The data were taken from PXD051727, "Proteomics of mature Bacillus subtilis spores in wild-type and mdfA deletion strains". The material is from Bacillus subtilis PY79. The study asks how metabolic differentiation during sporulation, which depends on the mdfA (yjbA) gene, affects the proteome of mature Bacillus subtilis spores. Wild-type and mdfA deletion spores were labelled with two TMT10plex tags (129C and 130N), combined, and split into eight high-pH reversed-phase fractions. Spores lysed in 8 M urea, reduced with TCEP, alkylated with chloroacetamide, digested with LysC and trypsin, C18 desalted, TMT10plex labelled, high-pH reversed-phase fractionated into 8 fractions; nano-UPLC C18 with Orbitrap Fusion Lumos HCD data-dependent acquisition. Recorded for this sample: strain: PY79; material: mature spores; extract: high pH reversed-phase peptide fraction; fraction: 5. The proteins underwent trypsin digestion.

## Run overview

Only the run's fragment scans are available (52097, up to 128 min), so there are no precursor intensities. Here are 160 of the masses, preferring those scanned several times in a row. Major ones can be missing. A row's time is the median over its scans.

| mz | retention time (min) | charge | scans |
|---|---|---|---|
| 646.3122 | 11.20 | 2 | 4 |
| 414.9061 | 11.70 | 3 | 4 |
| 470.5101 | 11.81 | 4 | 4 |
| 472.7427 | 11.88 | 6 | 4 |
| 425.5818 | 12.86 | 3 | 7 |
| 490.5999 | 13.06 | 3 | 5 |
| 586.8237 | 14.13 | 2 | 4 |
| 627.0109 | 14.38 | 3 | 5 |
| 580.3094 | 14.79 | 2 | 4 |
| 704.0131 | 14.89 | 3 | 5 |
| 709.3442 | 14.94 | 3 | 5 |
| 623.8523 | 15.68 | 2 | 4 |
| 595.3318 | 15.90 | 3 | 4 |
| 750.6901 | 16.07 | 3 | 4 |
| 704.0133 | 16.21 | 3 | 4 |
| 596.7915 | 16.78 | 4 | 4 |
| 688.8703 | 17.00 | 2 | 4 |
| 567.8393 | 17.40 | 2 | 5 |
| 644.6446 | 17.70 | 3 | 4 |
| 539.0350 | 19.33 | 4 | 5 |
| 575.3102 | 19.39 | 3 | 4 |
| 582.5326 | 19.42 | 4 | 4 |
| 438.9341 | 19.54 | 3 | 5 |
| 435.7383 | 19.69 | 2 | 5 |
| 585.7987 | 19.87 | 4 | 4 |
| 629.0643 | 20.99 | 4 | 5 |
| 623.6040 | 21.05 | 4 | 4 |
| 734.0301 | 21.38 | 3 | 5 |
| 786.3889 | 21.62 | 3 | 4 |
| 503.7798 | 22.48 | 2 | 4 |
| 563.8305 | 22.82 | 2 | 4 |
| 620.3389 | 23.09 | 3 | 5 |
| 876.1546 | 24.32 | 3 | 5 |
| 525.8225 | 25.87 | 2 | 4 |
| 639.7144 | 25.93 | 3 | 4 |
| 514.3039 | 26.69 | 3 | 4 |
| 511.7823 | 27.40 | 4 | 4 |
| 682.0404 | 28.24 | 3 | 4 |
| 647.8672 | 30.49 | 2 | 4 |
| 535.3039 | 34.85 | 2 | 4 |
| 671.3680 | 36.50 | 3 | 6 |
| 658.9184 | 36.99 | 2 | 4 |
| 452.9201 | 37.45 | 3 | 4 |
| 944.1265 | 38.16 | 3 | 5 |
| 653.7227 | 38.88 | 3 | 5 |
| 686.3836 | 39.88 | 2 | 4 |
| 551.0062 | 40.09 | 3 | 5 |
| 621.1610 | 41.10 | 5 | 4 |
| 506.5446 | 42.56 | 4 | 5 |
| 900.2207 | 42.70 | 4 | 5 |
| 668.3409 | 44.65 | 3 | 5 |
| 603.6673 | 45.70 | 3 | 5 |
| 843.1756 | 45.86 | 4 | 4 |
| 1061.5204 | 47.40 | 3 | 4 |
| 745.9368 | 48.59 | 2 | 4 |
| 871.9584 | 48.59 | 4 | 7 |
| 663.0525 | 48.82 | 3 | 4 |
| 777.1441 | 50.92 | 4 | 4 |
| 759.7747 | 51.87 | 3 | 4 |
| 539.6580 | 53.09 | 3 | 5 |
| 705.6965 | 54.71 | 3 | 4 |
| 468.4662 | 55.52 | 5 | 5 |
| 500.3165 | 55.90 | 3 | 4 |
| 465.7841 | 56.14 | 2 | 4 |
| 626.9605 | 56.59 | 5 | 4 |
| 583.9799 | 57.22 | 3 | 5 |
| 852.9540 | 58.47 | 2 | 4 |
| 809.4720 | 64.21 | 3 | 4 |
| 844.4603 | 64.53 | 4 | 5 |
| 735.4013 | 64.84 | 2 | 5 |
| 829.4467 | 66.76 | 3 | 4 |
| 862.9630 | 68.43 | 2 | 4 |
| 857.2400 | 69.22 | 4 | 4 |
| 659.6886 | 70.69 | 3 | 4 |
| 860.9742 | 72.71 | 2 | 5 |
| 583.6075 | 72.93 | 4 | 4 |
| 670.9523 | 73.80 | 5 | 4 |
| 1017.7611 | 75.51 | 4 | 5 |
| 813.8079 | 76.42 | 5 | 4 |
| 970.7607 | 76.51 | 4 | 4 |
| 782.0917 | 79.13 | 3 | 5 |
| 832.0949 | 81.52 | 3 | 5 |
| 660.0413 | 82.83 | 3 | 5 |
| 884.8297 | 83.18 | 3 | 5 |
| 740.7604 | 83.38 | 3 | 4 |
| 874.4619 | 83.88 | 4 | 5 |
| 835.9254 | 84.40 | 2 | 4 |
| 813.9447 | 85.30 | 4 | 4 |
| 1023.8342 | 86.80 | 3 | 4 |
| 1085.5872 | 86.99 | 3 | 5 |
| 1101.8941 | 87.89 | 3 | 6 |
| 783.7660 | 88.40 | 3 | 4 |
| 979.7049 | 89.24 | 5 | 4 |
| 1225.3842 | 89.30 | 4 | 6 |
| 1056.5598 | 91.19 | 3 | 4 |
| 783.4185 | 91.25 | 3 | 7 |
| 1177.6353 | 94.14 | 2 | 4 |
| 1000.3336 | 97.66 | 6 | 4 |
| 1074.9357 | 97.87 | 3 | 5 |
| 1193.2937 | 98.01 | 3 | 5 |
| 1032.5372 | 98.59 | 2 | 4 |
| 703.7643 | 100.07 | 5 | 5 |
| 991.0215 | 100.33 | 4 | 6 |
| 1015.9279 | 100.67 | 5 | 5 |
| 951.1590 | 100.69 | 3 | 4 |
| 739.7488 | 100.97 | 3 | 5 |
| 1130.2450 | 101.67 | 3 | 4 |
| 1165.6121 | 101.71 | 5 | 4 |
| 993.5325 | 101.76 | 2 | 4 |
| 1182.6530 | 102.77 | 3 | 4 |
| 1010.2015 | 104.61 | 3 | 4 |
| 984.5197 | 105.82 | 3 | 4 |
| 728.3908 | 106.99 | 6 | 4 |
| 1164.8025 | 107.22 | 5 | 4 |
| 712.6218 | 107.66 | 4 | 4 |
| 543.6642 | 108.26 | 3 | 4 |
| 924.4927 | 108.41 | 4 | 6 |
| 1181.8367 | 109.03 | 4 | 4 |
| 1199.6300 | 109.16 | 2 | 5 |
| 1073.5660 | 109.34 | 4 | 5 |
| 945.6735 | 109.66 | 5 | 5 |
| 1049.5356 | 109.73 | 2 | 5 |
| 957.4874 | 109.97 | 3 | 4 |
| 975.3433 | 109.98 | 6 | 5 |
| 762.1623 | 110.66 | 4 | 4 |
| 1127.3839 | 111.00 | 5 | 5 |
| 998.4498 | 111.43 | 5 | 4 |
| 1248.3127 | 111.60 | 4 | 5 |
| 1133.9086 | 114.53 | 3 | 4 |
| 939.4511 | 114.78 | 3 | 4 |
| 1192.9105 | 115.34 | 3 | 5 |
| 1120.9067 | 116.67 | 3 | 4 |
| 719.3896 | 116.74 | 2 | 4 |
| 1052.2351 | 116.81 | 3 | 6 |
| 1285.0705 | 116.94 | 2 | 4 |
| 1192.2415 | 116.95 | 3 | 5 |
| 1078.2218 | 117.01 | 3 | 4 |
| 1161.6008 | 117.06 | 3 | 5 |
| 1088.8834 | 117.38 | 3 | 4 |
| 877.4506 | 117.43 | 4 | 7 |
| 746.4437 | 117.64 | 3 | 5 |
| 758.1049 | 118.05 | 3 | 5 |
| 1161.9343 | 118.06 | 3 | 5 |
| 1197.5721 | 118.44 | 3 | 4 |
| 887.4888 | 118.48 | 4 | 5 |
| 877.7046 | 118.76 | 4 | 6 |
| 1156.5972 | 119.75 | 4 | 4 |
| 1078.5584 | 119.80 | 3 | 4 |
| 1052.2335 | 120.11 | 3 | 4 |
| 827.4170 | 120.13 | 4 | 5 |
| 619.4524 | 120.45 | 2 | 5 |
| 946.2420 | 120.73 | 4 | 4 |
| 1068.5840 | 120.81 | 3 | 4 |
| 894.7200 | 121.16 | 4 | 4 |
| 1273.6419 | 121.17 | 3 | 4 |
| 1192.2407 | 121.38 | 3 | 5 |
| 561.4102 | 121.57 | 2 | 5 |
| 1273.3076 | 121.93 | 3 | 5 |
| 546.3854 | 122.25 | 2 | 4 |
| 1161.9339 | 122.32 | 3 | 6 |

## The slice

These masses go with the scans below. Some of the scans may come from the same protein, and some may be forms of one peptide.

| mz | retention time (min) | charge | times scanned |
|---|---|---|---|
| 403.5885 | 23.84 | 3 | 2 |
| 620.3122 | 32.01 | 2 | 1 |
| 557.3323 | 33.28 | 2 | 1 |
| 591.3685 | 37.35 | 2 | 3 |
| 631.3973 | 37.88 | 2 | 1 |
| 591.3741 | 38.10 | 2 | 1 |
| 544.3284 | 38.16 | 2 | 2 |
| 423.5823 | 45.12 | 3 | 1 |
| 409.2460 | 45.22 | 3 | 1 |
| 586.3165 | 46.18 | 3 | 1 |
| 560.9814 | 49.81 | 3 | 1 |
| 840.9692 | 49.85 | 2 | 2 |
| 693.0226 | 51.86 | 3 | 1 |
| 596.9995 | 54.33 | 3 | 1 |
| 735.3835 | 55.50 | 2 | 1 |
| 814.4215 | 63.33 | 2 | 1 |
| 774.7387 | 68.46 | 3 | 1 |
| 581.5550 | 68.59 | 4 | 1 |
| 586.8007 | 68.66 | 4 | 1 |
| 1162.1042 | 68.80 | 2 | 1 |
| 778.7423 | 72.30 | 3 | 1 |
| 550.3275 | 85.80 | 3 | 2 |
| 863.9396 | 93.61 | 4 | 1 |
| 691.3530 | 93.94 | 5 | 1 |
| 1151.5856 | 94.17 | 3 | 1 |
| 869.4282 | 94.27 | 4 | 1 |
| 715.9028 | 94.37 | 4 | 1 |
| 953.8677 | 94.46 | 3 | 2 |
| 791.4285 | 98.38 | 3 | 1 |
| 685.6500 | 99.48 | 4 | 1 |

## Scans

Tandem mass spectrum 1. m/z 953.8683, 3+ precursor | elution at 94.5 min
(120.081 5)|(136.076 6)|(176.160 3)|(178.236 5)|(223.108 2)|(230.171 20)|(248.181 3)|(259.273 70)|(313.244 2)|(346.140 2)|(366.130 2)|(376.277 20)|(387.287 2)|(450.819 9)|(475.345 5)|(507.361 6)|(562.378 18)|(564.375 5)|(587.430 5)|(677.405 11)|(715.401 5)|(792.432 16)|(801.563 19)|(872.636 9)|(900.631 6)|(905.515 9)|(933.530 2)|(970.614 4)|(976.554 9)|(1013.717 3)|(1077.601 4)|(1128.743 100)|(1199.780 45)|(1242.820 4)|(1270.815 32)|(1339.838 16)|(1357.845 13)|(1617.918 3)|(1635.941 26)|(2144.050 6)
Matched peaks:
  376.277 y1 +K[+229.1629]
  475.345 y2 +V
  562.378 y3 +S
  677.405 y4 +D
  792.432 y5 +D
  905.515 y6 +I
  976.554 y7 +A
  1077.601 y8 +T
  587.430 b1 +[+229.1629]-K[+229.1629]
  801.563 b3 +LT
  900.631 b4 +V
  450.819 b4²⁺
  1013.717 b5 +L
  507.361 b5²⁺
  1128.743 b6 +D
  1199.780 b7 +A
  1270.815 b8 +A
  1357.845 b9 +S
  1635.941 b11 +YD
  1339.838 b9-H2O
  1617.918 b11-H2O
  933.530 b13-H2O²⁺
  872.636 a4
  1242.820 a8
  366.130 SYD internal
  120.081 immonium F
  136.076 immonium Y
  230.171 tag ion
Leading candidate: [+229.1629]-K[+229.1629]LTVLDAASYDFTAIDDSVK[+229.1629]
ID confidence: near certain

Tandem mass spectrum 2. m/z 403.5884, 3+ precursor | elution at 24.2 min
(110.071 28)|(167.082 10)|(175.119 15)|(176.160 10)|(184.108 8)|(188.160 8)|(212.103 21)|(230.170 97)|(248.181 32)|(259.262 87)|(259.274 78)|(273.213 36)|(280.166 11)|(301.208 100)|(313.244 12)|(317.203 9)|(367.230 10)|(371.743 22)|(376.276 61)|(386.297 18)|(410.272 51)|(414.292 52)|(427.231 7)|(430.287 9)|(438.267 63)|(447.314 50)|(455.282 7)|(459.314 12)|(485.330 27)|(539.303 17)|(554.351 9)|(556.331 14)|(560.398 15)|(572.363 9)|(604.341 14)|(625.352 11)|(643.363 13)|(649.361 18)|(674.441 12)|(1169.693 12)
Matched peaks:
  376.276 y1 +K[+229.1629]
  447.314 y2 +A
  560.398 y3 +I
  674.441 y4 +N
  301.208 b1 +[+229.1629]-A
  438.267 b2 +H
  649.361 b4 +PN
  430.287 y2-NH3
  273.213 a1
  410.272 a2
  184.108 PN-CO internal
  212.103 PN internal
  110.071 immonium H
  230.170 tag ion
Leading candidate: [+229.1629]-AHPNIAK[+229.1629]
ID confidence: near certain

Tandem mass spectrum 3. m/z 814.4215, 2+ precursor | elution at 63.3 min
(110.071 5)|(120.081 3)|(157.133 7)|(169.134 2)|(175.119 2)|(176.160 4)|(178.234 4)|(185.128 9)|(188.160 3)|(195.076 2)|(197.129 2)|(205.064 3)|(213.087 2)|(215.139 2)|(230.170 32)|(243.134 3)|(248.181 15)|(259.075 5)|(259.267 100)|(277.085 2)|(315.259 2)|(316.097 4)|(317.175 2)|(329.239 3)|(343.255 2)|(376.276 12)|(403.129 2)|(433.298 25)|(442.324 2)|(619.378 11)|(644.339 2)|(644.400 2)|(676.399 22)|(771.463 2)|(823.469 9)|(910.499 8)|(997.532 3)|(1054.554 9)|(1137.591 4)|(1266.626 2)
Matched peaks:
  376.276 y1 +K[+229.1629]
  433.298 y2 +G
  619.378 y3 +W
  676.399 y4 +G
  823.469 y5 +F
  910.499 y6 +S
  997.532 y7 +S
  1054.554 y8 +G
  185.128 b2 +LA
  1137.591 y9-CH4SO
  1266.626 y10-CH4SO
  157.133 a2
  120.081 immonium F
  230.170 tag ion
Leading candidate: LAIEM[+15.9949]GSSFGWGK[+229.1629]
ID confidence: near certain

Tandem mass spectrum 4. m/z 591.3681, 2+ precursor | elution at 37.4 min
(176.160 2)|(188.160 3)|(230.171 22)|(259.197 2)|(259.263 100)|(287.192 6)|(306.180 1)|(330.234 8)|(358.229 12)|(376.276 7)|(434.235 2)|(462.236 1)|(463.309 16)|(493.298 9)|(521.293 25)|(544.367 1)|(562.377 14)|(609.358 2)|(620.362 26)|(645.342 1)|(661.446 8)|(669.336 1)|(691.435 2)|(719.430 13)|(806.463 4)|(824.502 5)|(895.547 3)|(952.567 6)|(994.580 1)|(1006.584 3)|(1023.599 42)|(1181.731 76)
Matched peaks:
  376.276 y1 +K[+229.1629]
  463.309 y2 +S
  562.377 y3 +V
  661.446 y4 +V
  824.502 y5 +Y
  895.547 y6 +A
  287.192 b1 +[+229.1629]-G
  358.229 b2 +A
  521.293 b3 +Y
  620.362 b4 +V
  719.430 b5 +V
  806.463 b6 +S
  544.367 y3-H2O
  259.197 a1
  330.234 a2
  493.298 a3
  691.435 a5
  1181.731 precursor
  230.171 tag ion
Leading candidate: [+229.1629]-GAYVVSK[+229.1629]
ID confidence: near certain

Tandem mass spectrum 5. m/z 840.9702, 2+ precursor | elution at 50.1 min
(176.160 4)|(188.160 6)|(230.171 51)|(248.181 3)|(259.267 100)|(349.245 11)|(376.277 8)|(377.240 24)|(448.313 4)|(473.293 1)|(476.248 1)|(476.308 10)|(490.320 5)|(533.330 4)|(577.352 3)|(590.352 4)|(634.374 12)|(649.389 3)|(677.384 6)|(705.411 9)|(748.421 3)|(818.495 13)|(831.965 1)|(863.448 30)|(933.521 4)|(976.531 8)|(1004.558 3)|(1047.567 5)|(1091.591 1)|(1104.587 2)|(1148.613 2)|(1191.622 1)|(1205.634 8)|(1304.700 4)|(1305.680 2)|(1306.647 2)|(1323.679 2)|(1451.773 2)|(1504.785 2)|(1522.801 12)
Matched peaks:
  376.277 y1 +K[+229.1629]
  490.320 y2 +N
  577.352 y3 +S
  634.374 y4 +G
  705.411 y5 +A
  818.495 y6 +L
  933.521 y7 +D
  1004.558 y8 +A
  1091.591 y9 +S
  1148.613 y10 +G
  1205.634 y11 +G
  1304.700 y12 +V
  377.240 b1 +[+229.1629]-F
  476.308 b2 +V
  533.330 b3 +G
  590.352 b4 +G
  677.384 b5 +S
  748.421 b6 +A
  863.448 b7 +D
  976.531 b8 +L
  1047.567 b9 +A
  1104.587 b10 +G
  1191.622 b11 +S
  473.293 y2-NH3
  349.245 a1
  448.313 a2
  649.389 a5
  831.965 precursor-H2O²⁺
  230.171 tag ion
Leading candidate: [+229.1629]-FVGGSADLAGSNK[+229.1629]
ID confidence: near certain

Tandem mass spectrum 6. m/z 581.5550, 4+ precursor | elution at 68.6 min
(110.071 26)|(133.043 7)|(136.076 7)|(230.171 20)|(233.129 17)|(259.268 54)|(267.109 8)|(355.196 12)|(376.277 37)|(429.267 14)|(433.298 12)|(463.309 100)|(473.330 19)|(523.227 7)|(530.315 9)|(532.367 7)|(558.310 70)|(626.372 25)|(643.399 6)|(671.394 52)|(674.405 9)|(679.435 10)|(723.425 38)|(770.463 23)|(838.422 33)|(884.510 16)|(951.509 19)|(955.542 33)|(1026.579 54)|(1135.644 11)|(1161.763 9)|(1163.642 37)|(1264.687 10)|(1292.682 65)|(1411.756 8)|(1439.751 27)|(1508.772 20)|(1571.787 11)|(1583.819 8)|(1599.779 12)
Matched peaks:
  376.277 y1 +K[+229.1629]
  463.309 y2 +S
  626.372 y3 +Y
  723.425 y4 +P
  429.267 b2 +[+229.1629]-AQ
  558.310 b3 +E
  671.394 b4 +L
  770.463 b5 +V
  884.510 b6 +N
  955.542 b7 +A
  1026.579 b8 +A
  1163.642 b9 +H
  1292.682 b10 +E
  1439.751 b11 +F
  1599.779 b12 +C[+57.0215]
  530.315 a3
  643.399 a4
  1135.644 a9
  1264.687 a10
  1411.756 a11
  1571.787 a12
  267.109 HE internal
  110.071 immonium H
  133.043 immonium C(cam)
  136.076 immonium Y
  230.171 tag ion
Leading candidate: [+229.1629]-AQELVNAAHEFC[+57.0215]PYSK[+229.1629] selected as M+1
ID confidence: near certain

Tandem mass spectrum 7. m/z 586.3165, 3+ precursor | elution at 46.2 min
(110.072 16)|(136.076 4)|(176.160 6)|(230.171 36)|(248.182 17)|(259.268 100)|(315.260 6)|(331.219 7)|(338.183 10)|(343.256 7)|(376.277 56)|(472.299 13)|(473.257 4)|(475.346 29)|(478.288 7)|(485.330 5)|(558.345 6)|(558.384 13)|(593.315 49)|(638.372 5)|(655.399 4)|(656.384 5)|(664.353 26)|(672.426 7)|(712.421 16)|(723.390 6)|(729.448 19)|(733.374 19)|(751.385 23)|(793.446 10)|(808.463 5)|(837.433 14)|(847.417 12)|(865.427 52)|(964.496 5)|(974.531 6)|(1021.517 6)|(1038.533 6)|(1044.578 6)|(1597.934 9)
Matched peaks:
  376.277 y1 +K[+229.1629]
  475.346 y2 +V
  793.446 y5 +GNM[+15.9949]
  331.219 b1 +[+229.1629]-T
  478.288 b2 +F
  593.315 b3 +D
  664.353 b4 +A
  751.385 b5 +S
  865.427 b6 +N
  964.496 b7 +V
  1021.517 b8 +G
  558.384 y3-CH4SO
  672.426 y4-CH4SO
  729.448 y5-CH4SO
  733.374 b5-H2O
  847.417 b6-H2O
  723.390 a5
  837.433 a6
  230.171 tag ion
Leading candidate: [+229.1629]-TFDASNVGNM[+15.9949]VK[+229.1629]
ID confidence: near certain

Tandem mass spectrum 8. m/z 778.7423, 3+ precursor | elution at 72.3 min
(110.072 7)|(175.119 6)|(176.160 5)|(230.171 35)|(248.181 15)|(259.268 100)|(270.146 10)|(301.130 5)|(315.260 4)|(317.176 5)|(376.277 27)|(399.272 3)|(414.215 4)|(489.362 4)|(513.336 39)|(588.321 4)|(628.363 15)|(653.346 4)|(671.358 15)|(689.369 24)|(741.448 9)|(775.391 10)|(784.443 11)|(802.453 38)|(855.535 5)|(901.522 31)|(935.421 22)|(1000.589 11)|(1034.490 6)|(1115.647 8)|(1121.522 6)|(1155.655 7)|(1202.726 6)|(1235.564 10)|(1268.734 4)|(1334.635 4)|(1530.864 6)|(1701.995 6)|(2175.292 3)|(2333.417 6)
Matched peaks:
  175.119 y1 +R
  775.391 y8
  935.421 y9 +C[+57.0215]
  1034.490 y10 +V
  1121.522 y11 +S
  1235.564 y12 +N
  1334.635 y13 +V
  588.321 b4
  689.369 b5 +T
  802.453 b6 +L
  901.522 b7 +V
  1000.589 b8 +V
  671.358 b5-H2O
  784.443 b6-H2O
  230.171 tag ion
Leading candidate: [+229.1629]-AEGTTLVVVNSVC[+57.0215]GC[+57.0215]AAGLAR
ID confidence: near certain

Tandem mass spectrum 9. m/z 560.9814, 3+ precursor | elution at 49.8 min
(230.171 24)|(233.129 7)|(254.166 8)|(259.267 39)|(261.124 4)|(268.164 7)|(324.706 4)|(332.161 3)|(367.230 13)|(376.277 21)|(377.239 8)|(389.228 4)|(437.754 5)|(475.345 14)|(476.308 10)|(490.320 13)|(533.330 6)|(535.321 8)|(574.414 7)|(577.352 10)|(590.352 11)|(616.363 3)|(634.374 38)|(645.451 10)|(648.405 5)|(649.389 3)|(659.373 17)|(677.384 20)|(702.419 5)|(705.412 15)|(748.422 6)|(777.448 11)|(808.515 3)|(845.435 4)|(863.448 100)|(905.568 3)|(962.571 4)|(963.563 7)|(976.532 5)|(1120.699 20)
The same neutral mass as scan 5, in a different charge state and at about the same time. Recurring here: that scan's b6, b7, b8, y1, y2, y3, y4 and y5.
Matched peaks:
  376.277 y1 +K[+229.1629]
  490.320 y2 +N
  577.352 y3 +S
  634.374 y4 +G
  705.412 y5 +A
  377.239 b1 +[+229.1629]-F
  476.308 b2 +V
  533.330 b3 +G
  590.352 b4 +G
  677.384 b5 +S
  748.422 b6 +A
  863.448 b7 +D
  976.532 b8 +L
  616.363 y4-H2O
  659.373 b5-H2O
  845.435 b7-H2O
  649.389 a5
  230.171 tag ion
Leading candidate: [+229.1629]-FVGGSADLAGSNK[+229.1629]
ID confidence: near certain

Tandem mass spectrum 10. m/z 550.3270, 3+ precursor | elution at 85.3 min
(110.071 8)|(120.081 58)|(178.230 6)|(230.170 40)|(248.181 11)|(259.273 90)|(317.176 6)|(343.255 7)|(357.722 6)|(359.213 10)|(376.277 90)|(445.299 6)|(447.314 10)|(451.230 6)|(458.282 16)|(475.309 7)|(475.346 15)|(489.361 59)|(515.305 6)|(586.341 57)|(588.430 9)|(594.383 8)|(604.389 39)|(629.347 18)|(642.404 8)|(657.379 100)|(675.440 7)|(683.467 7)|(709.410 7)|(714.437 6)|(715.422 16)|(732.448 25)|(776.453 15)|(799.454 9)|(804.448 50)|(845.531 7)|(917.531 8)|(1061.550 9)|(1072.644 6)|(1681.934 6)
Matched peaks:
  376.277 y1 +K[+229.1629]
  489.361 y2 +L
  604.389 y3 +D
  732.448 y4 +Q
  845.531 y5 +L
  359.213 b1 +[+229.1629]-E
  458.282 b2 +V
  586.341 b3 +Q
  657.379 b4 +A
  804.448 b5 +F
  917.531 b6 +L
  714.437 y4-H2O
  715.422 y4-NH3
  357.722 y4-H2O²⁺
  776.453 a5
  120.081 immonium F
  230.170 tag ion
Leading candidate: [+229.1629]-EVQAFLQDLK[+229.1629]
ID confidence: near certain

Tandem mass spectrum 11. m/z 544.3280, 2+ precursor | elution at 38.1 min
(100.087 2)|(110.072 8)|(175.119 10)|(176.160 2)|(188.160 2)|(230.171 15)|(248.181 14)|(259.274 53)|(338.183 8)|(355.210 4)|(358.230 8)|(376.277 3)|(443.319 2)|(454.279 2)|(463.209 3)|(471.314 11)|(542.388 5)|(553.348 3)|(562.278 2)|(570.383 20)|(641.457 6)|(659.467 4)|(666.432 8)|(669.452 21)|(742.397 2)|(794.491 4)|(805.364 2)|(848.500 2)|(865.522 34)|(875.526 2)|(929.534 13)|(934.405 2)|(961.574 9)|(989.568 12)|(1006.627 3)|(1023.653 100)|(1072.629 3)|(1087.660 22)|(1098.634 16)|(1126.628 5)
Matched peaks:
  175.119 y1 +R
  358.230 b1 +[+229.1629]-Q
  471.314 b2 +L
  570.383 b3 +V
  669.452 b4 +V
  355.210 y3-CH4SO
  454.279 y4-CH4SO
  553.348 y5-CH4SO
  666.432 y6-CH4SO
  443.319 a2
  542.388 a3
  641.457 a4
  1087.660 precursor
  230.171 tag ion
Leading candidate: [+229.1629]-QLVVPM[+15.9949]R
ID confidence: near certain

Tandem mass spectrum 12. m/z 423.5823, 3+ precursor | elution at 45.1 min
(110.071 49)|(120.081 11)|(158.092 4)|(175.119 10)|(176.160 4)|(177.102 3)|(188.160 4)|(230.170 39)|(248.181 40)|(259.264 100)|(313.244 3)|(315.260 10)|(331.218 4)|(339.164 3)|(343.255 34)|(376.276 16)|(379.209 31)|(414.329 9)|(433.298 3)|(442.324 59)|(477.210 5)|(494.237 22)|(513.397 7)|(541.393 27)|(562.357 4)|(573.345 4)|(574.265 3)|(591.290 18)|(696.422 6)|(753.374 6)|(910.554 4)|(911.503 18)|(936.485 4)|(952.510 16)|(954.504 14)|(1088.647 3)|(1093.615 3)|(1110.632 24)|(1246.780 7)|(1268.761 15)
Matched peaks:
  175.119 y1 +R
  379.209 y3 +GF
  494.237 y4 +D
  591.290 y5 +P
  343.255 b1 +[+229.1629]-L
  442.324 b2 +V
  541.393 b3 +V
  158.092 y1-NH3
  477.210 y4-NH3
  574.265 y5-NH3
  315.260 a1
  414.329 a2
  513.397 a3
  110.071 immonium H
  120.081 immonium F
  230.170 tag ion
Leading candidate: [+229.1629]-LVVHPDGFR
ID confidence: near certain

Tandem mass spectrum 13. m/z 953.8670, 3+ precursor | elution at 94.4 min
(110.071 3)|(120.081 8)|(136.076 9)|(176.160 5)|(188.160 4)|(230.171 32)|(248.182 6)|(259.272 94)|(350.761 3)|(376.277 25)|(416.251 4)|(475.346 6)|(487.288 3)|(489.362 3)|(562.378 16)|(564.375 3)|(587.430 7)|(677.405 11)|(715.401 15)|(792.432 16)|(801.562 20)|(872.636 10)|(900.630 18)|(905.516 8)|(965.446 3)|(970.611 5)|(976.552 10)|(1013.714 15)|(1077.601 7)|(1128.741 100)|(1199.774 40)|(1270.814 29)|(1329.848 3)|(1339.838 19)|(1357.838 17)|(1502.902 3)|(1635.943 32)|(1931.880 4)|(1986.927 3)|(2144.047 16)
The same precursor as scan 1 and at about the same time. Shared peaks include scan 1's y1, y2, y3, y4, y5, y6, y7 and y8.
Matched peaks:
  376.277 y1 +K[+229.1629]
  475.346 y2 +V
  562.378 y3 +S
  677.405 y4 +D
  792.432 y5 +D
  905.516 y6 +I
  976.552 y7 +A
  1077.601 y8 +T
  587.430 b1 +[+229.1629]-K[+229.1629]
  350.761 b2²⁺ +L
  801.562 b3 +T
  900.630 b4 +V
  1013.714 b5 +L
  1128.741 b6 +D
  1199.774 b7 +A
  1270.814 b8 +A
  1357.838 b9 +S
  1635.943 b11 +YD
  1339.838 b9-H2O
  1502.902 b10-H2O
  872.636 a4
  1329.848 a9
  120.081 immonium F
  136.076 immonium Y
  230.171 tag ion
Leading candidate: [+229.1629]-K[+229.1629]LTVLDAASYDFTAIDDSVK[+229.1629]
ID confidence: near certain

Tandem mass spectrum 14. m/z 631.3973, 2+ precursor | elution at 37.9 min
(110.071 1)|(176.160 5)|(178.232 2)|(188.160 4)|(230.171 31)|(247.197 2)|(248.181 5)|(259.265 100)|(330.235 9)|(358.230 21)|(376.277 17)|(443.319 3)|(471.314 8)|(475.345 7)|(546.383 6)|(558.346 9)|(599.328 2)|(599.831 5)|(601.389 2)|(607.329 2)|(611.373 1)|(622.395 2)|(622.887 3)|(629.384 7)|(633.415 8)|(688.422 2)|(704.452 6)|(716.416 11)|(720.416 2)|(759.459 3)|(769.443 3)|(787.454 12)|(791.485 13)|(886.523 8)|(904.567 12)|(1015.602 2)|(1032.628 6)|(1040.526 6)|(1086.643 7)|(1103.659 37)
Matched peaks:
  376.277 y1 +K[+229.1629]
  475.345 y2 +V
  546.383 y3 +A
  633.415 y4 +S
  704.452 y5 +A
  791.485 y6 +S
  904.567 y7 +L
  358.230 b1 +[+229.1629]-Q
  471.314 b2 +L
  558.346 b3 +S
  629.384 b4 +A
  716.416 b5 +S
  787.454 b6 +A
  886.523 b7 +V
  611.373 b4-H2O
  769.443 b6-H2O
  330.235 a1
  443.319 a2
  601.389 a4
  688.422 a5
  759.459 a6
  622.395 precursor-H2O²⁺
  622.887 precursor-NH3²⁺
  230.171 tag ion
Leading candidate: [+229.1629]-QLSASAVK[+229.1629]
ID confidence: near certain

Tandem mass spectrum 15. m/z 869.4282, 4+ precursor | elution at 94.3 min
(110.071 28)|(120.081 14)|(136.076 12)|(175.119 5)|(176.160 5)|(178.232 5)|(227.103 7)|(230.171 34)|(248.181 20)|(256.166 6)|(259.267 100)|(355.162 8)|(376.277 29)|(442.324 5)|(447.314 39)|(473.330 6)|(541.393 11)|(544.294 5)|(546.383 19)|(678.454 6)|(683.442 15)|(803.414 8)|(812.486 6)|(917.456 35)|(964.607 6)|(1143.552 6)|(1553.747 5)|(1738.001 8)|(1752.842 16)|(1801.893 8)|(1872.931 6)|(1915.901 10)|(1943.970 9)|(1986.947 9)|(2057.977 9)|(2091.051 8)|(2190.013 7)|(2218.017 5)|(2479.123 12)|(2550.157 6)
Matched peaks: no assignments
Leading candidate: none found

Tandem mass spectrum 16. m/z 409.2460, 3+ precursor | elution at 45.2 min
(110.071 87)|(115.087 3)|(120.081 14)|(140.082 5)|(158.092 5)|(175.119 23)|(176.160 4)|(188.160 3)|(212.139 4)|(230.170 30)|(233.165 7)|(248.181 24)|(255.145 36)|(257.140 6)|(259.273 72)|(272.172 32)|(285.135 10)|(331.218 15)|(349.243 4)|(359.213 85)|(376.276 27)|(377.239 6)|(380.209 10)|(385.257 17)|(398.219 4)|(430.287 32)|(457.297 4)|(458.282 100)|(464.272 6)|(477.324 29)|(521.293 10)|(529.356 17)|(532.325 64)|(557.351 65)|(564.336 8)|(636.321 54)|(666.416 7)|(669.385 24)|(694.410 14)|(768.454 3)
Matched peaks:
  175.119 y1 +R
  272.172 y2 +P
  385.257 y3 +I
  532.325 y4 +F
  669.385 y5 +H
  768.454 y6 +V
  359.213 b1 +[+229.1629]-E
  458.282 b2 +V
  557.351 b3 +V
  694.410 b4 +H
  158.092 y1-NH3
  255.145 y2-NH3
  331.218 a1
  430.287 a2
  529.356 a3
  666.416 a4
  257.140 HF-CO internal
  285.135 HF internal
  398.219 HFI internal
  110.071 immonium H
  120.081 immonium F
  230.170 tag ion
Leading candidate: [+229.1629]-EVVHFIPR
ID confidence: near certain

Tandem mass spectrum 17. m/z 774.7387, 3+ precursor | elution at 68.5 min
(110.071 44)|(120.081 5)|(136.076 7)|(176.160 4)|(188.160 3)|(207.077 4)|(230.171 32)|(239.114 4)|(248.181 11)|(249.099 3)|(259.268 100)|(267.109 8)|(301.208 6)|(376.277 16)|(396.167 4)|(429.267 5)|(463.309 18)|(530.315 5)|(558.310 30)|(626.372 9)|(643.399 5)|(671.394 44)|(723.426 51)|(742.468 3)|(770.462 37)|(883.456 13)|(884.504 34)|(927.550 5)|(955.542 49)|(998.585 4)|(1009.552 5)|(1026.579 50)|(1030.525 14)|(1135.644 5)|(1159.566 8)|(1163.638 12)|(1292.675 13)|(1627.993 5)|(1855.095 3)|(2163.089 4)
Matched peaks:
  376.277 y1 +K[+229.1629]
  463.309 y2 +S
  626.372 y3 +Y
  723.426 y4 +P
  883.456 y5 +C[+57.0215]
  1030.525 y6 +F
  1159.566 y7 +E
  301.208 b1 +[+229.1629]-A
  429.267 b2 +Q
  558.310 b3 +E
  671.394 b4 +L
  770.462 b5 +V
  884.504 b6 +N
  955.542 b7 +A
  1026.579 b8 +A
  1163.638 b9 +H
  1292.675 b10 +E
  1009.552 b8-NH3
  530.315 a3
  643.399 a4
  742.468 a5
  927.550 a7
  998.585 a8
  1135.644 a9
  239.114 HE-CO internal
  249.099 HE-H2O internal
  267.109 HE internal
  110.071 immonium H
  120.081 immonium F
  136.076 immonium Y
  230.171 tag ion
Leading candidate: [+229.1629]-AQELVNAAHEFC[+57.0215]PYSK[+229.1629]
ID confidence: near certain

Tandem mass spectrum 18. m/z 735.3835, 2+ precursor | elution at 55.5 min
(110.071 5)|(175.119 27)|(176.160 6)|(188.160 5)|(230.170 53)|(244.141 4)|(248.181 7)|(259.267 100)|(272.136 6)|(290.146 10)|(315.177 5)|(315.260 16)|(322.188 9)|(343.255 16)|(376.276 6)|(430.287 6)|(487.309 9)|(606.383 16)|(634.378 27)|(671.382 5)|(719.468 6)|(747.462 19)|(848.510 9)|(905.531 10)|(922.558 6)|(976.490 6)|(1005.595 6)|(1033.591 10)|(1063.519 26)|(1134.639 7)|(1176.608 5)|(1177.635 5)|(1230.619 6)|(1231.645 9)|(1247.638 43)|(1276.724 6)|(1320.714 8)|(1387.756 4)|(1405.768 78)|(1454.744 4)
Matched peaks:
  175.119 y1 +R
  290.146 y2 +N[+0.9840]
  343.255 b1 +[+229.1629]-I
  430.287 b2 +S
  487.309 b3 +G
  634.378 b4 +F
  747.462 b5 +I
  848.510 b6 +T
  905.531 b7 +G
  1033.591 b8 +Q
  272.136 y2-H2O
  976.490 y9-CH4SO
  1063.519 y10-CH4SO
  315.260 a1
  606.383 a4
  719.468 a5
  1005.595 a8
  230.170 tag ion
Leading candidate: [+229.1629]-ISGFITGQM[+15.9949]N[+0.9840]R
ID confidence: very likely

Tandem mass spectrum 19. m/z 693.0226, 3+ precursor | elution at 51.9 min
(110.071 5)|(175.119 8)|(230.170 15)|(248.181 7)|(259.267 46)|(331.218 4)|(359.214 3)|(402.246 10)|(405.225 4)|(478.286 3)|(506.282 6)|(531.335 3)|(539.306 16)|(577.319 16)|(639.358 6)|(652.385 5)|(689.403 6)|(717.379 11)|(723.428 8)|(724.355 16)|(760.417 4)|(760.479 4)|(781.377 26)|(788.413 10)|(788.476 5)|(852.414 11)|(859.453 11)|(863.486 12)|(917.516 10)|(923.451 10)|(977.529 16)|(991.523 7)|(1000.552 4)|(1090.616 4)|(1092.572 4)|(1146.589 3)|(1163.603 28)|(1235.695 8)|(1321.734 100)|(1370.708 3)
Matched peaks:
  175.119 y1 +R
  402.246 y4 +GGL
  539.306 y5 +H
  652.385 y6 +L
  723.428 y7 +A
  359.214 b1 +[+229.1629]-E
  506.282 b2 +F
  577.319 b3 +A
  724.355 b4 +M[+15.9949]
  781.377 b5 +G
  852.414 b6 +A
  923.451 b7 +A
  863.486 y9-CH4SO
  977.529 y10-CH4SO
  1090.616 y11-CH4SO
  717.379 b5-CH4SO
  788.413 b6-CH4SO
  859.453 b7-CH4SO
  331.218 a1
  478.286 a2
  110.071 immonium H
  230.170 tag ion
Leading candidate: [+229.1629]-EFAM[+15.9949]GAALNGM[+15.9949]ALHGGLR
ID confidence: near certain

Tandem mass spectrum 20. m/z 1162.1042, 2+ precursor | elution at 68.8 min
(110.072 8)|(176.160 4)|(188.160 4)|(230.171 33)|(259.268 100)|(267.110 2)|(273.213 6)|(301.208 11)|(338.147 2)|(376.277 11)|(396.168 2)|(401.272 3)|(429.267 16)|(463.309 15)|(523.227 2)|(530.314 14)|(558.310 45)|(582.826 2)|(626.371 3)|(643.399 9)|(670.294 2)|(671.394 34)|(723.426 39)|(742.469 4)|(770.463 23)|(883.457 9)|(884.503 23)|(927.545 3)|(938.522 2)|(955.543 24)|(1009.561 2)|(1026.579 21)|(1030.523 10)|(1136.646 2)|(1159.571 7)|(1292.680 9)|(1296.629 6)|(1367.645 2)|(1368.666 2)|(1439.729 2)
Matched peaks:
  376.277 y1 +K[+229.1629]
  463.309 y2 +S
  626.371 y3 +Y
  723.426 y4 +P
  883.457 y5 +C[+57.0215]
  1030.523 y6 +F
  1159.571 y7 +E
  1296.629 y8 +H
  301.208 b1 +[+229.1629]-A
  429.267 b2 +Q
  558.310 b3 +E
  671.394 b4 +L
  770.463 b5 +V
  884.503 b6 +N
  955.543 b7 +A
  1026.579 b8 +A
  1292.680 b10 +HE
  938.522 b7-NH3
  1009.561 b8-NH3
  273.213 a1
  401.272 a2
  530.314 a3
  643.399 a4
  742.469 a5
  927.545 a7
  267.110 HE internal
  338.147 AHE internal
  110.072 immonium H
  230.171 tag ion
Leading candidate: [+229.1629]-AQELVNAAHEFC[+57.0215]PYSK[+229.1629] selected as M+1
ID confidence: near certain

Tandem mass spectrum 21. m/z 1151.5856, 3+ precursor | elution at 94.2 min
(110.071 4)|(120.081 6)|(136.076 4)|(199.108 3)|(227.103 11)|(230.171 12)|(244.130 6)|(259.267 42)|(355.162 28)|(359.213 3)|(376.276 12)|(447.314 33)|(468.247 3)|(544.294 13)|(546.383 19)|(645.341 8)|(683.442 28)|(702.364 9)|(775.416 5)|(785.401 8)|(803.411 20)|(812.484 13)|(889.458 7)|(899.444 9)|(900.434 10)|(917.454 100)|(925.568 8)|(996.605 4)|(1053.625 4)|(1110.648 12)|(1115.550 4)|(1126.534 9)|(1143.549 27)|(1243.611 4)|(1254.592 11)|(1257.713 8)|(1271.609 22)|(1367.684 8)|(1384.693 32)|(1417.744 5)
Matched peaks:
  376.276 y1 +K[+229.1629]
  447.314 y2 +A
  546.383 y3 +V
  683.442 y4 +H
  812.484 y5 +E
  925.568 y6 +L
  996.605 y7 +A
  1053.625 y8 +G
  1110.648 y9 +G
  1257.713 y10 +F
  1417.744 y11 +C[+57.0215]
  359.213 b1 +[+229.1629]-E
  544.294 b3 +GQ
  645.341 b4 +T
  702.364 b5 +G
  803.411 b6 +T
  917.454 b7 +N
  1143.549 b9 +PE
  1271.609 b10 +Q
  1384.693 b11 +L
  785.401 b6-H2O
  899.444 b7-H2O
  900.434 b7-NH3
  1254.592 b10-NH3
  775.416 a6
  889.458 a7
  1115.550 a9
  1243.611 a10
  199.108 PE-CO internal
  227.103 PE internal
  355.162 PEQ internal
  468.247 PEQL internal
  110.071 immonium H
  120.081 immonium F
  136.076 immonium Y
  230.171 tag ion
Leading candidate: [+229.1629]-EGQTGTNPEQLFAAGYAAC[+57.0215]FGGALEHVAK[+229.1629]
ID confidence: near certain

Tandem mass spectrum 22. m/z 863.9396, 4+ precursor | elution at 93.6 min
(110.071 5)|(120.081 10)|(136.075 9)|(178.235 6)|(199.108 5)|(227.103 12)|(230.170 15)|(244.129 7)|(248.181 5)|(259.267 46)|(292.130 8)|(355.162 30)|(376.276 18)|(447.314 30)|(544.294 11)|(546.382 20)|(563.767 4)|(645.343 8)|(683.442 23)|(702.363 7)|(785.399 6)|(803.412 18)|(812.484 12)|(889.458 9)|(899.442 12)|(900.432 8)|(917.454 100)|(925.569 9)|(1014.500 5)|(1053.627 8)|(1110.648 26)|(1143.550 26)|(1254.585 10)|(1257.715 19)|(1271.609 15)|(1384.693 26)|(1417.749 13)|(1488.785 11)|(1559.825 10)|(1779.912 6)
Same neutral mass as scan 21, at another charge. The peaks in common include scan 21's y3, y4, y5, y6, y8, y9, y10 and y11.
Matched peaks:
  376.276 y1 +K[+229.1629]
  447.314 y2 +A
  546.382 y3 +V
  683.442 y4 +H
  812.484 y5 +E
  925.569 y6 +L
  1053.627 y8 +GA
  1110.648 y9 +G
  1257.715 y10 +F
  1417.749 y11 +C[+57.0215]
  1488.785 y12 +A
  1559.825 y13 +A
  1779.912 y15 +GY
  544.294 b3 +[+229.1629]-EGQ
  645.343 b4 +T
  702.363 b5 +G
  803.412 b6 +T
  917.454 b7 +N
  1014.500 b8 +P
  1143.550 b9 +E
  1271.609 b10 +Q
  1384.693 b11 +L
  785.399 b6-H2O
  899.442 b7-H2O
  900.432 b7-NH3
  1254.585 b10-NH3
  889.458 a7
  199.108 PE-CO internal
  227.103 PE internal
  292.130 AGY internal
  355.162 PEQ internal
  110.071 immonium H
  120.081 immonium F
  136.075 immonium Y
  230.170 tag ion
Leading candidate: [+229.1629]-EGQTGTNPEQLFAAGYAAC[+57.0215]FGGALEHVAK[+229.1629]
ID confidence: near certain

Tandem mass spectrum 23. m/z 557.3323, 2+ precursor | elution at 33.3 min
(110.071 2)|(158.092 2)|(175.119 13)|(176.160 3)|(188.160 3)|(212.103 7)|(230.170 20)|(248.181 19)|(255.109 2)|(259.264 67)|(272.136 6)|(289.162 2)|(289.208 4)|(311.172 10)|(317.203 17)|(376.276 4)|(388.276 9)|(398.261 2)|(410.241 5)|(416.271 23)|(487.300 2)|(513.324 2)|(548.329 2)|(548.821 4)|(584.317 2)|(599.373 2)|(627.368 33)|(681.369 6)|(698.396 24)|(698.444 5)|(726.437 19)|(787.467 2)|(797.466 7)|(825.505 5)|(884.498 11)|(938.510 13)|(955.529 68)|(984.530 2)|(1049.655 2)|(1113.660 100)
Matched peaks:
  175.119 y1 +R
  289.162 y2 +N
  487.300 y4 +VV
  698.396 y6 +PN
  797.466 y7 +V
  317.203 b1 +[+229.1629]-S
  416.271 b2 +V
  513.324 b3 +P
  627.368 b4 +N
  726.437 b5 +V
  825.505 b6 +V
  158.092 y1-NH3
  272.136 y2-NH3
  584.317 y5-NH3
  681.369 y6-NH3
  398.261 b2-H2O
  289.208 a1
  388.276 a2
  599.373 a4
  698.444 a5
  548.329 precursor-H2O²⁺
  548.821 precursor-NH3²⁺
  1113.660 precursor
  311.172 VPN internal
  410.241 VPNV internal
  230.170 tag ion
Leading candidate: [+229.1629]-SVPNVVNR
ID confidence: near certain

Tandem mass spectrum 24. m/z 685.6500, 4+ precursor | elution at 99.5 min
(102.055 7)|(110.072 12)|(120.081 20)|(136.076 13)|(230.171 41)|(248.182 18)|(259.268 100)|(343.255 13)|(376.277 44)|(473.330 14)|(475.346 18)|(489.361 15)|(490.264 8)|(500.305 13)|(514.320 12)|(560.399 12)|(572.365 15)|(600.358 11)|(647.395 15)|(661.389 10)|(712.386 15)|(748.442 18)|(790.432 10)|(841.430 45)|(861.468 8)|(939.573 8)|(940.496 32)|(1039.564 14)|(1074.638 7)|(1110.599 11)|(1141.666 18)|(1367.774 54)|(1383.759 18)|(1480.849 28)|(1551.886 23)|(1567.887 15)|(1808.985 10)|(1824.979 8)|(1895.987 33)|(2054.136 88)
Matched peaks: no assignments
Leading candidate: unassigned

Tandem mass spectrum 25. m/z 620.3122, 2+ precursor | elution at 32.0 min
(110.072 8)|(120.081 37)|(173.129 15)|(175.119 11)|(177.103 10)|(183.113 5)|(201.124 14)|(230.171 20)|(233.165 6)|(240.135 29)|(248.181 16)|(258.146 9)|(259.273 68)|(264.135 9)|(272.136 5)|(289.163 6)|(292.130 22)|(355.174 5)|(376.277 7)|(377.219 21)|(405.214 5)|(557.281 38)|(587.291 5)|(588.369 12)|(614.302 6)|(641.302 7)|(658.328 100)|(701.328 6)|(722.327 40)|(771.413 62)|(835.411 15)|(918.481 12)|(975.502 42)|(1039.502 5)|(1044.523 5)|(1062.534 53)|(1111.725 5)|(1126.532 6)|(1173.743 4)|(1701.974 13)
Matched peaks:
  175.119 y1 +R
  289.163 y2 +N
  722.327 y6
  835.411 y7 +I
  1039.502 y9 +GF
  1126.532 y10 +S
  201.124 b2 +IS
  258.146 b3 +G
  405.214 b4 +F
  272.136 y2-NH3
  557.281 y5-CH4SO
  658.328 y6-CH4SO
  771.413 y7-CH4SO
  918.481 y8-CH4SO
  975.502 y9-CH4SO
  1062.534 y10-CH4SO
  183.113 b2-H2O
  240.135 b3-H2O
  173.129 a2
  377.219 a4
  292.130 SGF internal
  120.081 immonium F
Leading candidate: ISGFITGQM[+15.9949]NR
ID confidence: near certain

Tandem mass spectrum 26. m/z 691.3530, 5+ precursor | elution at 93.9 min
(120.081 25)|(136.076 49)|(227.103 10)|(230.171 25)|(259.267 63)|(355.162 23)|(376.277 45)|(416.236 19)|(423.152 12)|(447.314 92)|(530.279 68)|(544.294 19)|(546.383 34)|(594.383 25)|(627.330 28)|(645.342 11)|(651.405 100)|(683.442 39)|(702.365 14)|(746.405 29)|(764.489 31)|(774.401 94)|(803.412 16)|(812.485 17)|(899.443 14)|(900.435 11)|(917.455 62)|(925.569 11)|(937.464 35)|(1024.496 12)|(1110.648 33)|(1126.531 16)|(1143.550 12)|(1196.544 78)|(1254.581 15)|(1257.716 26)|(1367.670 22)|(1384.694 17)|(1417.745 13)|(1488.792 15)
The same neutral mass as scan 22, in a different charge state and at about the same time. Recurring here: scan 22's y3, y4, y5, y6, y9, y10, y11 and y12.
Matched peaks:
  376.277 y1 +K[+229.1629]
  447.314 y2 +A
  546.383 y3 +V
  683.442 y4 +H
  812.485 y5 +E
  925.569 y6 +L
  1110.648 y9 +GGA
  1257.716 y10 +F
  1417.745 y11 +C[+57.0215]
  1488.792 y12 +A
  416.236 b2 +[+229.1629]-EG
  544.294 b3 +Q
  645.342 b4 +T
  702.365 b5 +G
  803.412 b6 +T
  917.455 b7 +N
  1143.550 b9 +PE
  1384.694 b11 +QL
  627.330 b4-H2O
  899.443 b7-H2O
  900.435 b7-NH3
  1126.531 b9-NH3
  1254.581 b10-NH3
  1367.670 b11-NH3
  227.103 PE internal
  355.162 PEQ internal
  120.081 immonium F
  136.076 immonium Y
  230.171 tag ion
Leading candidate: [+229.1629]-EGQTGTNPEQLFAAGYAAC[+57.0215]FGGALEHVAK[+229.1629]
ID confidence: near certain
Likely interfering peptide: [+229.1629]-ADNPFYSGDLLGFAK[+229.1629] (3+, m/z 691.71): b3 530.279, y3 594.383, y4 651.405, y5 764.489, b5 774.401, b6 937.464, b7 1024.496, b9 1196.544

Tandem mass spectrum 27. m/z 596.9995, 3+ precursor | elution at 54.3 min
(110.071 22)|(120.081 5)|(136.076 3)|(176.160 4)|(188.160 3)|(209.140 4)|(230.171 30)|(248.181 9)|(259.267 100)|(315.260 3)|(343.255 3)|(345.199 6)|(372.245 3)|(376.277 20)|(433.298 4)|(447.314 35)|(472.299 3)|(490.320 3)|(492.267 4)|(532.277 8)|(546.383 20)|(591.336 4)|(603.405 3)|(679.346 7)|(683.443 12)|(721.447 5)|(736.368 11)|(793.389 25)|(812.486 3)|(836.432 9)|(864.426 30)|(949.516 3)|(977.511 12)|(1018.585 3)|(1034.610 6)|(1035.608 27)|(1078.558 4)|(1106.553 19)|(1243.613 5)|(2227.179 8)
Against scan 26, this peptide measures about 1663.75 Da lighter. Shared peaks include scan 26's y1, y2, y3, y4 and y5.
Matched peaks:
  376.277 y1 +K[+229.1629]
  447.314 y2 +A
  546.383 y3 +V
  683.443 y4 +H
  812.486 y5 +E
  372.245 b2 +[+229.1629]-AA
  532.277 b3 +C[+57.0215]
  679.346 b4 +F
  736.368 b5 +G
  793.389 b6 +G
  864.426 b7 +A
  977.511 b8 +L
  1106.553 b9 +E
  1243.613 b10 +H
  836.432 a7
  949.516 a8
  1078.558 a9
  110.071 immonium H
  120.081 immonium F
  230.171 tag ion
Leading candidate: [+229.1629]-AAC[+57.0215]FGGALEHVAK[+229.1629]
ID confidence: near certain

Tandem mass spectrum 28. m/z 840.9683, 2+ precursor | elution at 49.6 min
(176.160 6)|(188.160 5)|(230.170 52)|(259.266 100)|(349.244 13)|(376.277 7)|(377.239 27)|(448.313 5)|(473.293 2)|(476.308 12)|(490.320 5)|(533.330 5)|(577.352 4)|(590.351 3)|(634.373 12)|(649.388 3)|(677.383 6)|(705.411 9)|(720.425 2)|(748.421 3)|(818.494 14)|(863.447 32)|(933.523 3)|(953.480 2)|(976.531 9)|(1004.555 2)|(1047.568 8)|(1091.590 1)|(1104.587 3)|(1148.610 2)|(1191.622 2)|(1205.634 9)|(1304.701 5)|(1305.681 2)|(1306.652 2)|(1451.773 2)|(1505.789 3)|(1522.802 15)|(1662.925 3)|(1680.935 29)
Same neutral mass as scan 9, at another charge and at about the same time. Shared peaks include that scan's b6, b7, b8, y1, y2, y3, y4 and y5.
Matched peaks:
  376.277 y1 +K[+229.1629]
  490.320 y2 +N
  577.352 y3 +S
  634.373 y4 +G
  705.411 y5 +A
  818.494 y6 +L
  933.523 y7 +D
  1004.555 y8 +A
  1091.590 y9 +S
  1148.610 y10 +G
  1205.634 y11 +G
  1304.701 y12 +V
  377.239 b1 +[+229.1629]-F
  476.308 b2 +V
  533.330 b3 +G
  590.351 b4 +G
  677.383 b5 +S
  748.421 b6 +A
  863.447 b7 +D
  976.531 b8 +L
  1047.568 b9 +A
  1104.587 b10 +G
  1191.622 b11 +S
  473.293 y2-NH3
  349.244 a1
  448.313 a2
  649.388 a5
  720.425 a6
  1680.935 precursor
  230.170 tag ion
Leading candidate: [+229.1629]-FVGGSADLAGSNK[+229.1629]
ID confidence: near certain

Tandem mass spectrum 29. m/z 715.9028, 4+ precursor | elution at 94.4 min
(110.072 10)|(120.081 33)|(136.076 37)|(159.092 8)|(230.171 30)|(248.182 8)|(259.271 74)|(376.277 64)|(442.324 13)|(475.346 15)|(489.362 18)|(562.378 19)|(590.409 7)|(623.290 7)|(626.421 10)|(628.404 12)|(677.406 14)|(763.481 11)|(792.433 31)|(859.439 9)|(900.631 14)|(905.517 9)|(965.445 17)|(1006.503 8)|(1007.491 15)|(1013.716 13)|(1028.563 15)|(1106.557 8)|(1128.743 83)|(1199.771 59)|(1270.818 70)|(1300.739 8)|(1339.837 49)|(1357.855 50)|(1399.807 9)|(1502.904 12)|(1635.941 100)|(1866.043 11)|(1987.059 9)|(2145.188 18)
Matched peaks:
  376.277 y1 +K[+229.1629]
  475.346 y2 +V
  562.378 y3 +S
  677.406 y4 +D
  792.433 y5 +D
  905.517 y6 +I
  900.631 b4
  1013.716 b5 +L
  1128.743 b6 +D
  1199.771 b7 +A
  1270.818 b8 +A
  1357.855 b9 +S
  1635.941 b11 +YD
  1339.837 b9-H2O
  1502.904 b10-H2O
  1866.043 b13-H2O
  120.081 immonium F
  136.076 immonium Y
  230.171 tag ion
Leading candidate: [+229.1629]-K[+229.1629]LTVLDAASYDFTAIDDSVK[+229.1629] selected as M+1
ID confidence: near certain

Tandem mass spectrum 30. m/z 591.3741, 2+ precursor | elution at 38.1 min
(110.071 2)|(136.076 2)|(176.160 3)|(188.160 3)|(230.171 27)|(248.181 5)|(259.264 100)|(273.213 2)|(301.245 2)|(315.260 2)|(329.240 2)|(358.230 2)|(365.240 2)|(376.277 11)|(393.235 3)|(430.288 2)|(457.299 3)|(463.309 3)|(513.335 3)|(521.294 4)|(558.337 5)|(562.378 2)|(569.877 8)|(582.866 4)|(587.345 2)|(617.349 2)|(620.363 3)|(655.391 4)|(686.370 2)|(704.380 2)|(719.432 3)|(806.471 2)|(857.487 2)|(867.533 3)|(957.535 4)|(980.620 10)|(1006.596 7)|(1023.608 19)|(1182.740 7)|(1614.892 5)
Same precursor as scan 4. Shared peaks include that scan's b2, b3, b4, b5, b6, y1, y2 and y3.
Matched peaks:
  376.277 y1 +K[+229.1629]
  463.309 y2 +S
  562.378 y3 +V
  358.230 b2 +[+229.1629]-GA
  521.294 b3 +Y
  620.363 b4 +V
  719.432 b5 +V
  806.471 b6 +S
  136.076 immonium Y
  230.171 tag ion
Leading candidate: [+229.1629]-GAYVVSK[+229.1629]
ID confidence: very likely

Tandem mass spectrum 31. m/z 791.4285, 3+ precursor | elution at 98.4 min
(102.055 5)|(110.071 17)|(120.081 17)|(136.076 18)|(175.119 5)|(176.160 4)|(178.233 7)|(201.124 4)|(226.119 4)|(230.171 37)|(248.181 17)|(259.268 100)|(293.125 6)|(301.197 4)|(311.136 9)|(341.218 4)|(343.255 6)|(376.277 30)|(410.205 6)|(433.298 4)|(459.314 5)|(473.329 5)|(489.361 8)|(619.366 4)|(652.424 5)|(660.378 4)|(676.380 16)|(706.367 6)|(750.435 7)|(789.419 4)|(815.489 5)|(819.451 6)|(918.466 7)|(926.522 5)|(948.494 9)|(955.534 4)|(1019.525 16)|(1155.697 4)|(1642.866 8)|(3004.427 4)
Matched peaks:
  175.119 y1 +R
  676.380 y6
  926.522 y8 +HL
  660.378 b4
  789.419 b5 +E
  918.466 b6 +E
  102.055 immonium E
  110.071 immonium H
  120.081 immonium F
  230.171 tag ion
Leading candidate: [+229.1629]-STELEETLNSLHLPGVTFR
ID confidence: very likely

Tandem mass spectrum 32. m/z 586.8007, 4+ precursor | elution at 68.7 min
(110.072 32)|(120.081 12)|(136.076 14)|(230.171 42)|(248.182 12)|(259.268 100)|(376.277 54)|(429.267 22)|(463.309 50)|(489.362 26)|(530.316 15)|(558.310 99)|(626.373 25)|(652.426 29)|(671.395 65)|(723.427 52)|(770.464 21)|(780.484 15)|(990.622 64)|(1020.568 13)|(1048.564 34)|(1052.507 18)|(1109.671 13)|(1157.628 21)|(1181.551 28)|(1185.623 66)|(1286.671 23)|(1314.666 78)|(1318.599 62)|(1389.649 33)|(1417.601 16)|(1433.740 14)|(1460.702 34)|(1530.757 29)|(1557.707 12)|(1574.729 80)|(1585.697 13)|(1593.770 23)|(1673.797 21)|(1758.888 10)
Relative to scan 17, this peptide measures about 21.98 Da heavier. Shared peaks include that scan's b2, b3, b4, b5, y1, y2, y3 and y4. Shifted by that mass: scan 17's b10 to 1314.666, y7 to 1181.551.
Matched peaks:
  376.277 y1 +K[+229.1629]
  463.309 y2 +S
  626.373 y3 +Y
  723.427 y4 +P
  1181.551 y7 +E[+21.9819]FC[+57.0215]
  1389.649 y9 +AH
  1574.729 y11 +NA
  1673.797 y12 +V
  429.267 b2 +[+229.1629]-AQ
  558.310 b3 +E
  671.395 b4 +L
  770.464 b5 +V
  1314.666 b10
  1557.707 y11-NH3
  530.316 a3
  1286.671 a10
  110.072 immonium H
  120.081 immonium F
  136.076 immonium Y
  230.171 tag ion
Leading candidate: [+229.1629]-AQELVNAAHEFC[+57.0215]PYSK[+229.1629] plus a sodium ion in place of a proton (+21.982 Da), site not determined
ID confidence: very likely

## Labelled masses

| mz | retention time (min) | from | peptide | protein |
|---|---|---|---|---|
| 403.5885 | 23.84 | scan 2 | [+229.1629]-AHPNIAK[+229.1629] | yqkA |
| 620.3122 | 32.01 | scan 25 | ISGFITGQM[+15.9949]NR | yhcM |
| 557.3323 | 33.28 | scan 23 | [+229.1629]-SVPNVVNR | tkt |
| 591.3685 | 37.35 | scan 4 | [+229.1629]-GAYVVSK[+229.1629] | tkt |
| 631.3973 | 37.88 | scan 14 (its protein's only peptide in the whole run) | [+229.1629]-QLSASAVK[+229.1629] | ywnG (rests on one peptide) |
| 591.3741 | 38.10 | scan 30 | [+229.1629]-GAYVVSK[+229.1629] | tkt |
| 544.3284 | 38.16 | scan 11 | [+229.1629]-QLVVPM[+15.9949]R | brxA |
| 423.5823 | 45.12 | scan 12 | [+229.1629]-LVVHPDGFR | yqkA |
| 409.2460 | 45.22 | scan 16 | [+229.1629]-EVVHFIPR | brxA |
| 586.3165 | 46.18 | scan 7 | [+229.1629]-TFDASNVGNM[+15.9949]VK[+229.1629] | yhcM |
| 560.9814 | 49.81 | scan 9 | [+229.1629]-FVGGSADLAGSNK[+229.1629] | tkt |
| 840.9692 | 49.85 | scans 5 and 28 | [+229.1629]-FVGGSADLAGSNK[+229.1629] | tkt |
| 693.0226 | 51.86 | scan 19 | [+229.1629]-EFAM[+15.9949]GAALNGM[+15.9949]ALHGGLR | tkt |
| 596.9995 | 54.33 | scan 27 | [+229.1629]-AAC[+57.0215]FGGALEHVAK[+229.1629] | ohrB |
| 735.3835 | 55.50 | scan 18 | [+229.1629]-ISGFITGQM[+15.9949]N[+0.9840]R | yhcM |
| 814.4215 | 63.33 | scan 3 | LAIEM[+15.9949]GSSFGWGK[+229.1629] | tkt |
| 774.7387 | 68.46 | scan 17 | [+229.1629]-AQELVNAAHEFC[+57.0215]PYSK[+229.1629] | ohrB |
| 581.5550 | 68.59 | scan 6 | [+229.1629]-AQELVNAAHEFC[+57.0215]PYSK[+229.1629] selected as M+1 | ohrB |
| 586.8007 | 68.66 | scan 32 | [+229.1629]-AQELVNAAHEFC[+57.0215]PYSK[+229.1629] with a sodium ion in place of a proton (+21.982 Da) (unlocalised) | ohrB |
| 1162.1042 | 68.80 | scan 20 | [+229.1629]-AQELVNAAHEFC[+57.0215]PYSK[+229.1629] selected as M+1 | ohrB |
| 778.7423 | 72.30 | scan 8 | [+229.1629]-AEGTTLVVVNSVC[+57.0215]GC[+57.0215]AAGLAR | brxA |
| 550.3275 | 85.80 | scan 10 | [+229.1629]-EVQAFLQDLK[+229.1629] | frlB |
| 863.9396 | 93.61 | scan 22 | [+229.1629]-EGQTGTNPEQLFAAGYAAC[+57.0215]FGGALEHVAK[+229.1629] | ohrB |
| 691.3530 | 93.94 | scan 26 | [+229.1629]-EGQTGTNPEQLFAAGYAAC[+57.0215]FGGALEHVAK[+229.1629] | ohrB |
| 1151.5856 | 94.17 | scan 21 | [+229.1629]-EGQTGTNPEQLFAAGYAAC[+57.0215]FGGALEHVAK[+229.1629] | ohrB |
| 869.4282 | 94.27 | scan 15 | unassigned | - |
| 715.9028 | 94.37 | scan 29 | [+229.1629]-K[+229.1629]LTVLDAASYDFTAIDDSVK[+229.1629] selected as M+1 | frlB |
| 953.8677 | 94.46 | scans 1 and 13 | [+229.1629]-K[+229.1629]LTVLDAASYDFTAIDDSVK[+229.1629] | frlB |
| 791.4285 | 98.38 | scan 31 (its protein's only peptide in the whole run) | [+229.1629]-STELEETLNSLHLPGVTFR | namZ (rests on one peptide) |
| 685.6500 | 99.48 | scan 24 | unassigned | - |

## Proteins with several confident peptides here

- Scans 1, 10, 13 and 29: 2 peptides of Fructosamine deglycase FrlB (frlB, O32157). These scans cover residues 11-20 and 271-290 of its 328 residues.
- Scans 2 and 12: 2 peptides of UPF0157 protein YqkA (yqkA, P54564). These scans cover residues 80-88 and 273-279 of its 343 residues.
- Scans 3, 4, 5, 9, 19, 23, 28 and 30: 5 peptides of Transketolase (tkt, P45694). These scans cover residues 374-386, 411-428, 540-546, 611-623 and 653-660 of its 667 residues.
- Scans 6, 17, 20, 21, 22, 26, 27 and 32: 3 peptides of Organic hydroperoxide resistance protein OhrB (ohrB, P80242). These scans cover residues 37-65 and 108-123 of its 136 residues.
- Scans 7, 18 and 25: 2 peptides of Uncharacterized protein YhcM (yhcM, P54597). These scans cover residues 33-43 and 50-61 of its 151 residues.
- Scans 8, 11 and 16: 3 peptides of Bacilliredoxin BrxA (brxA, P54170). These scans cover residues 11-17, 41-61 and 114-121 of its 144 residues.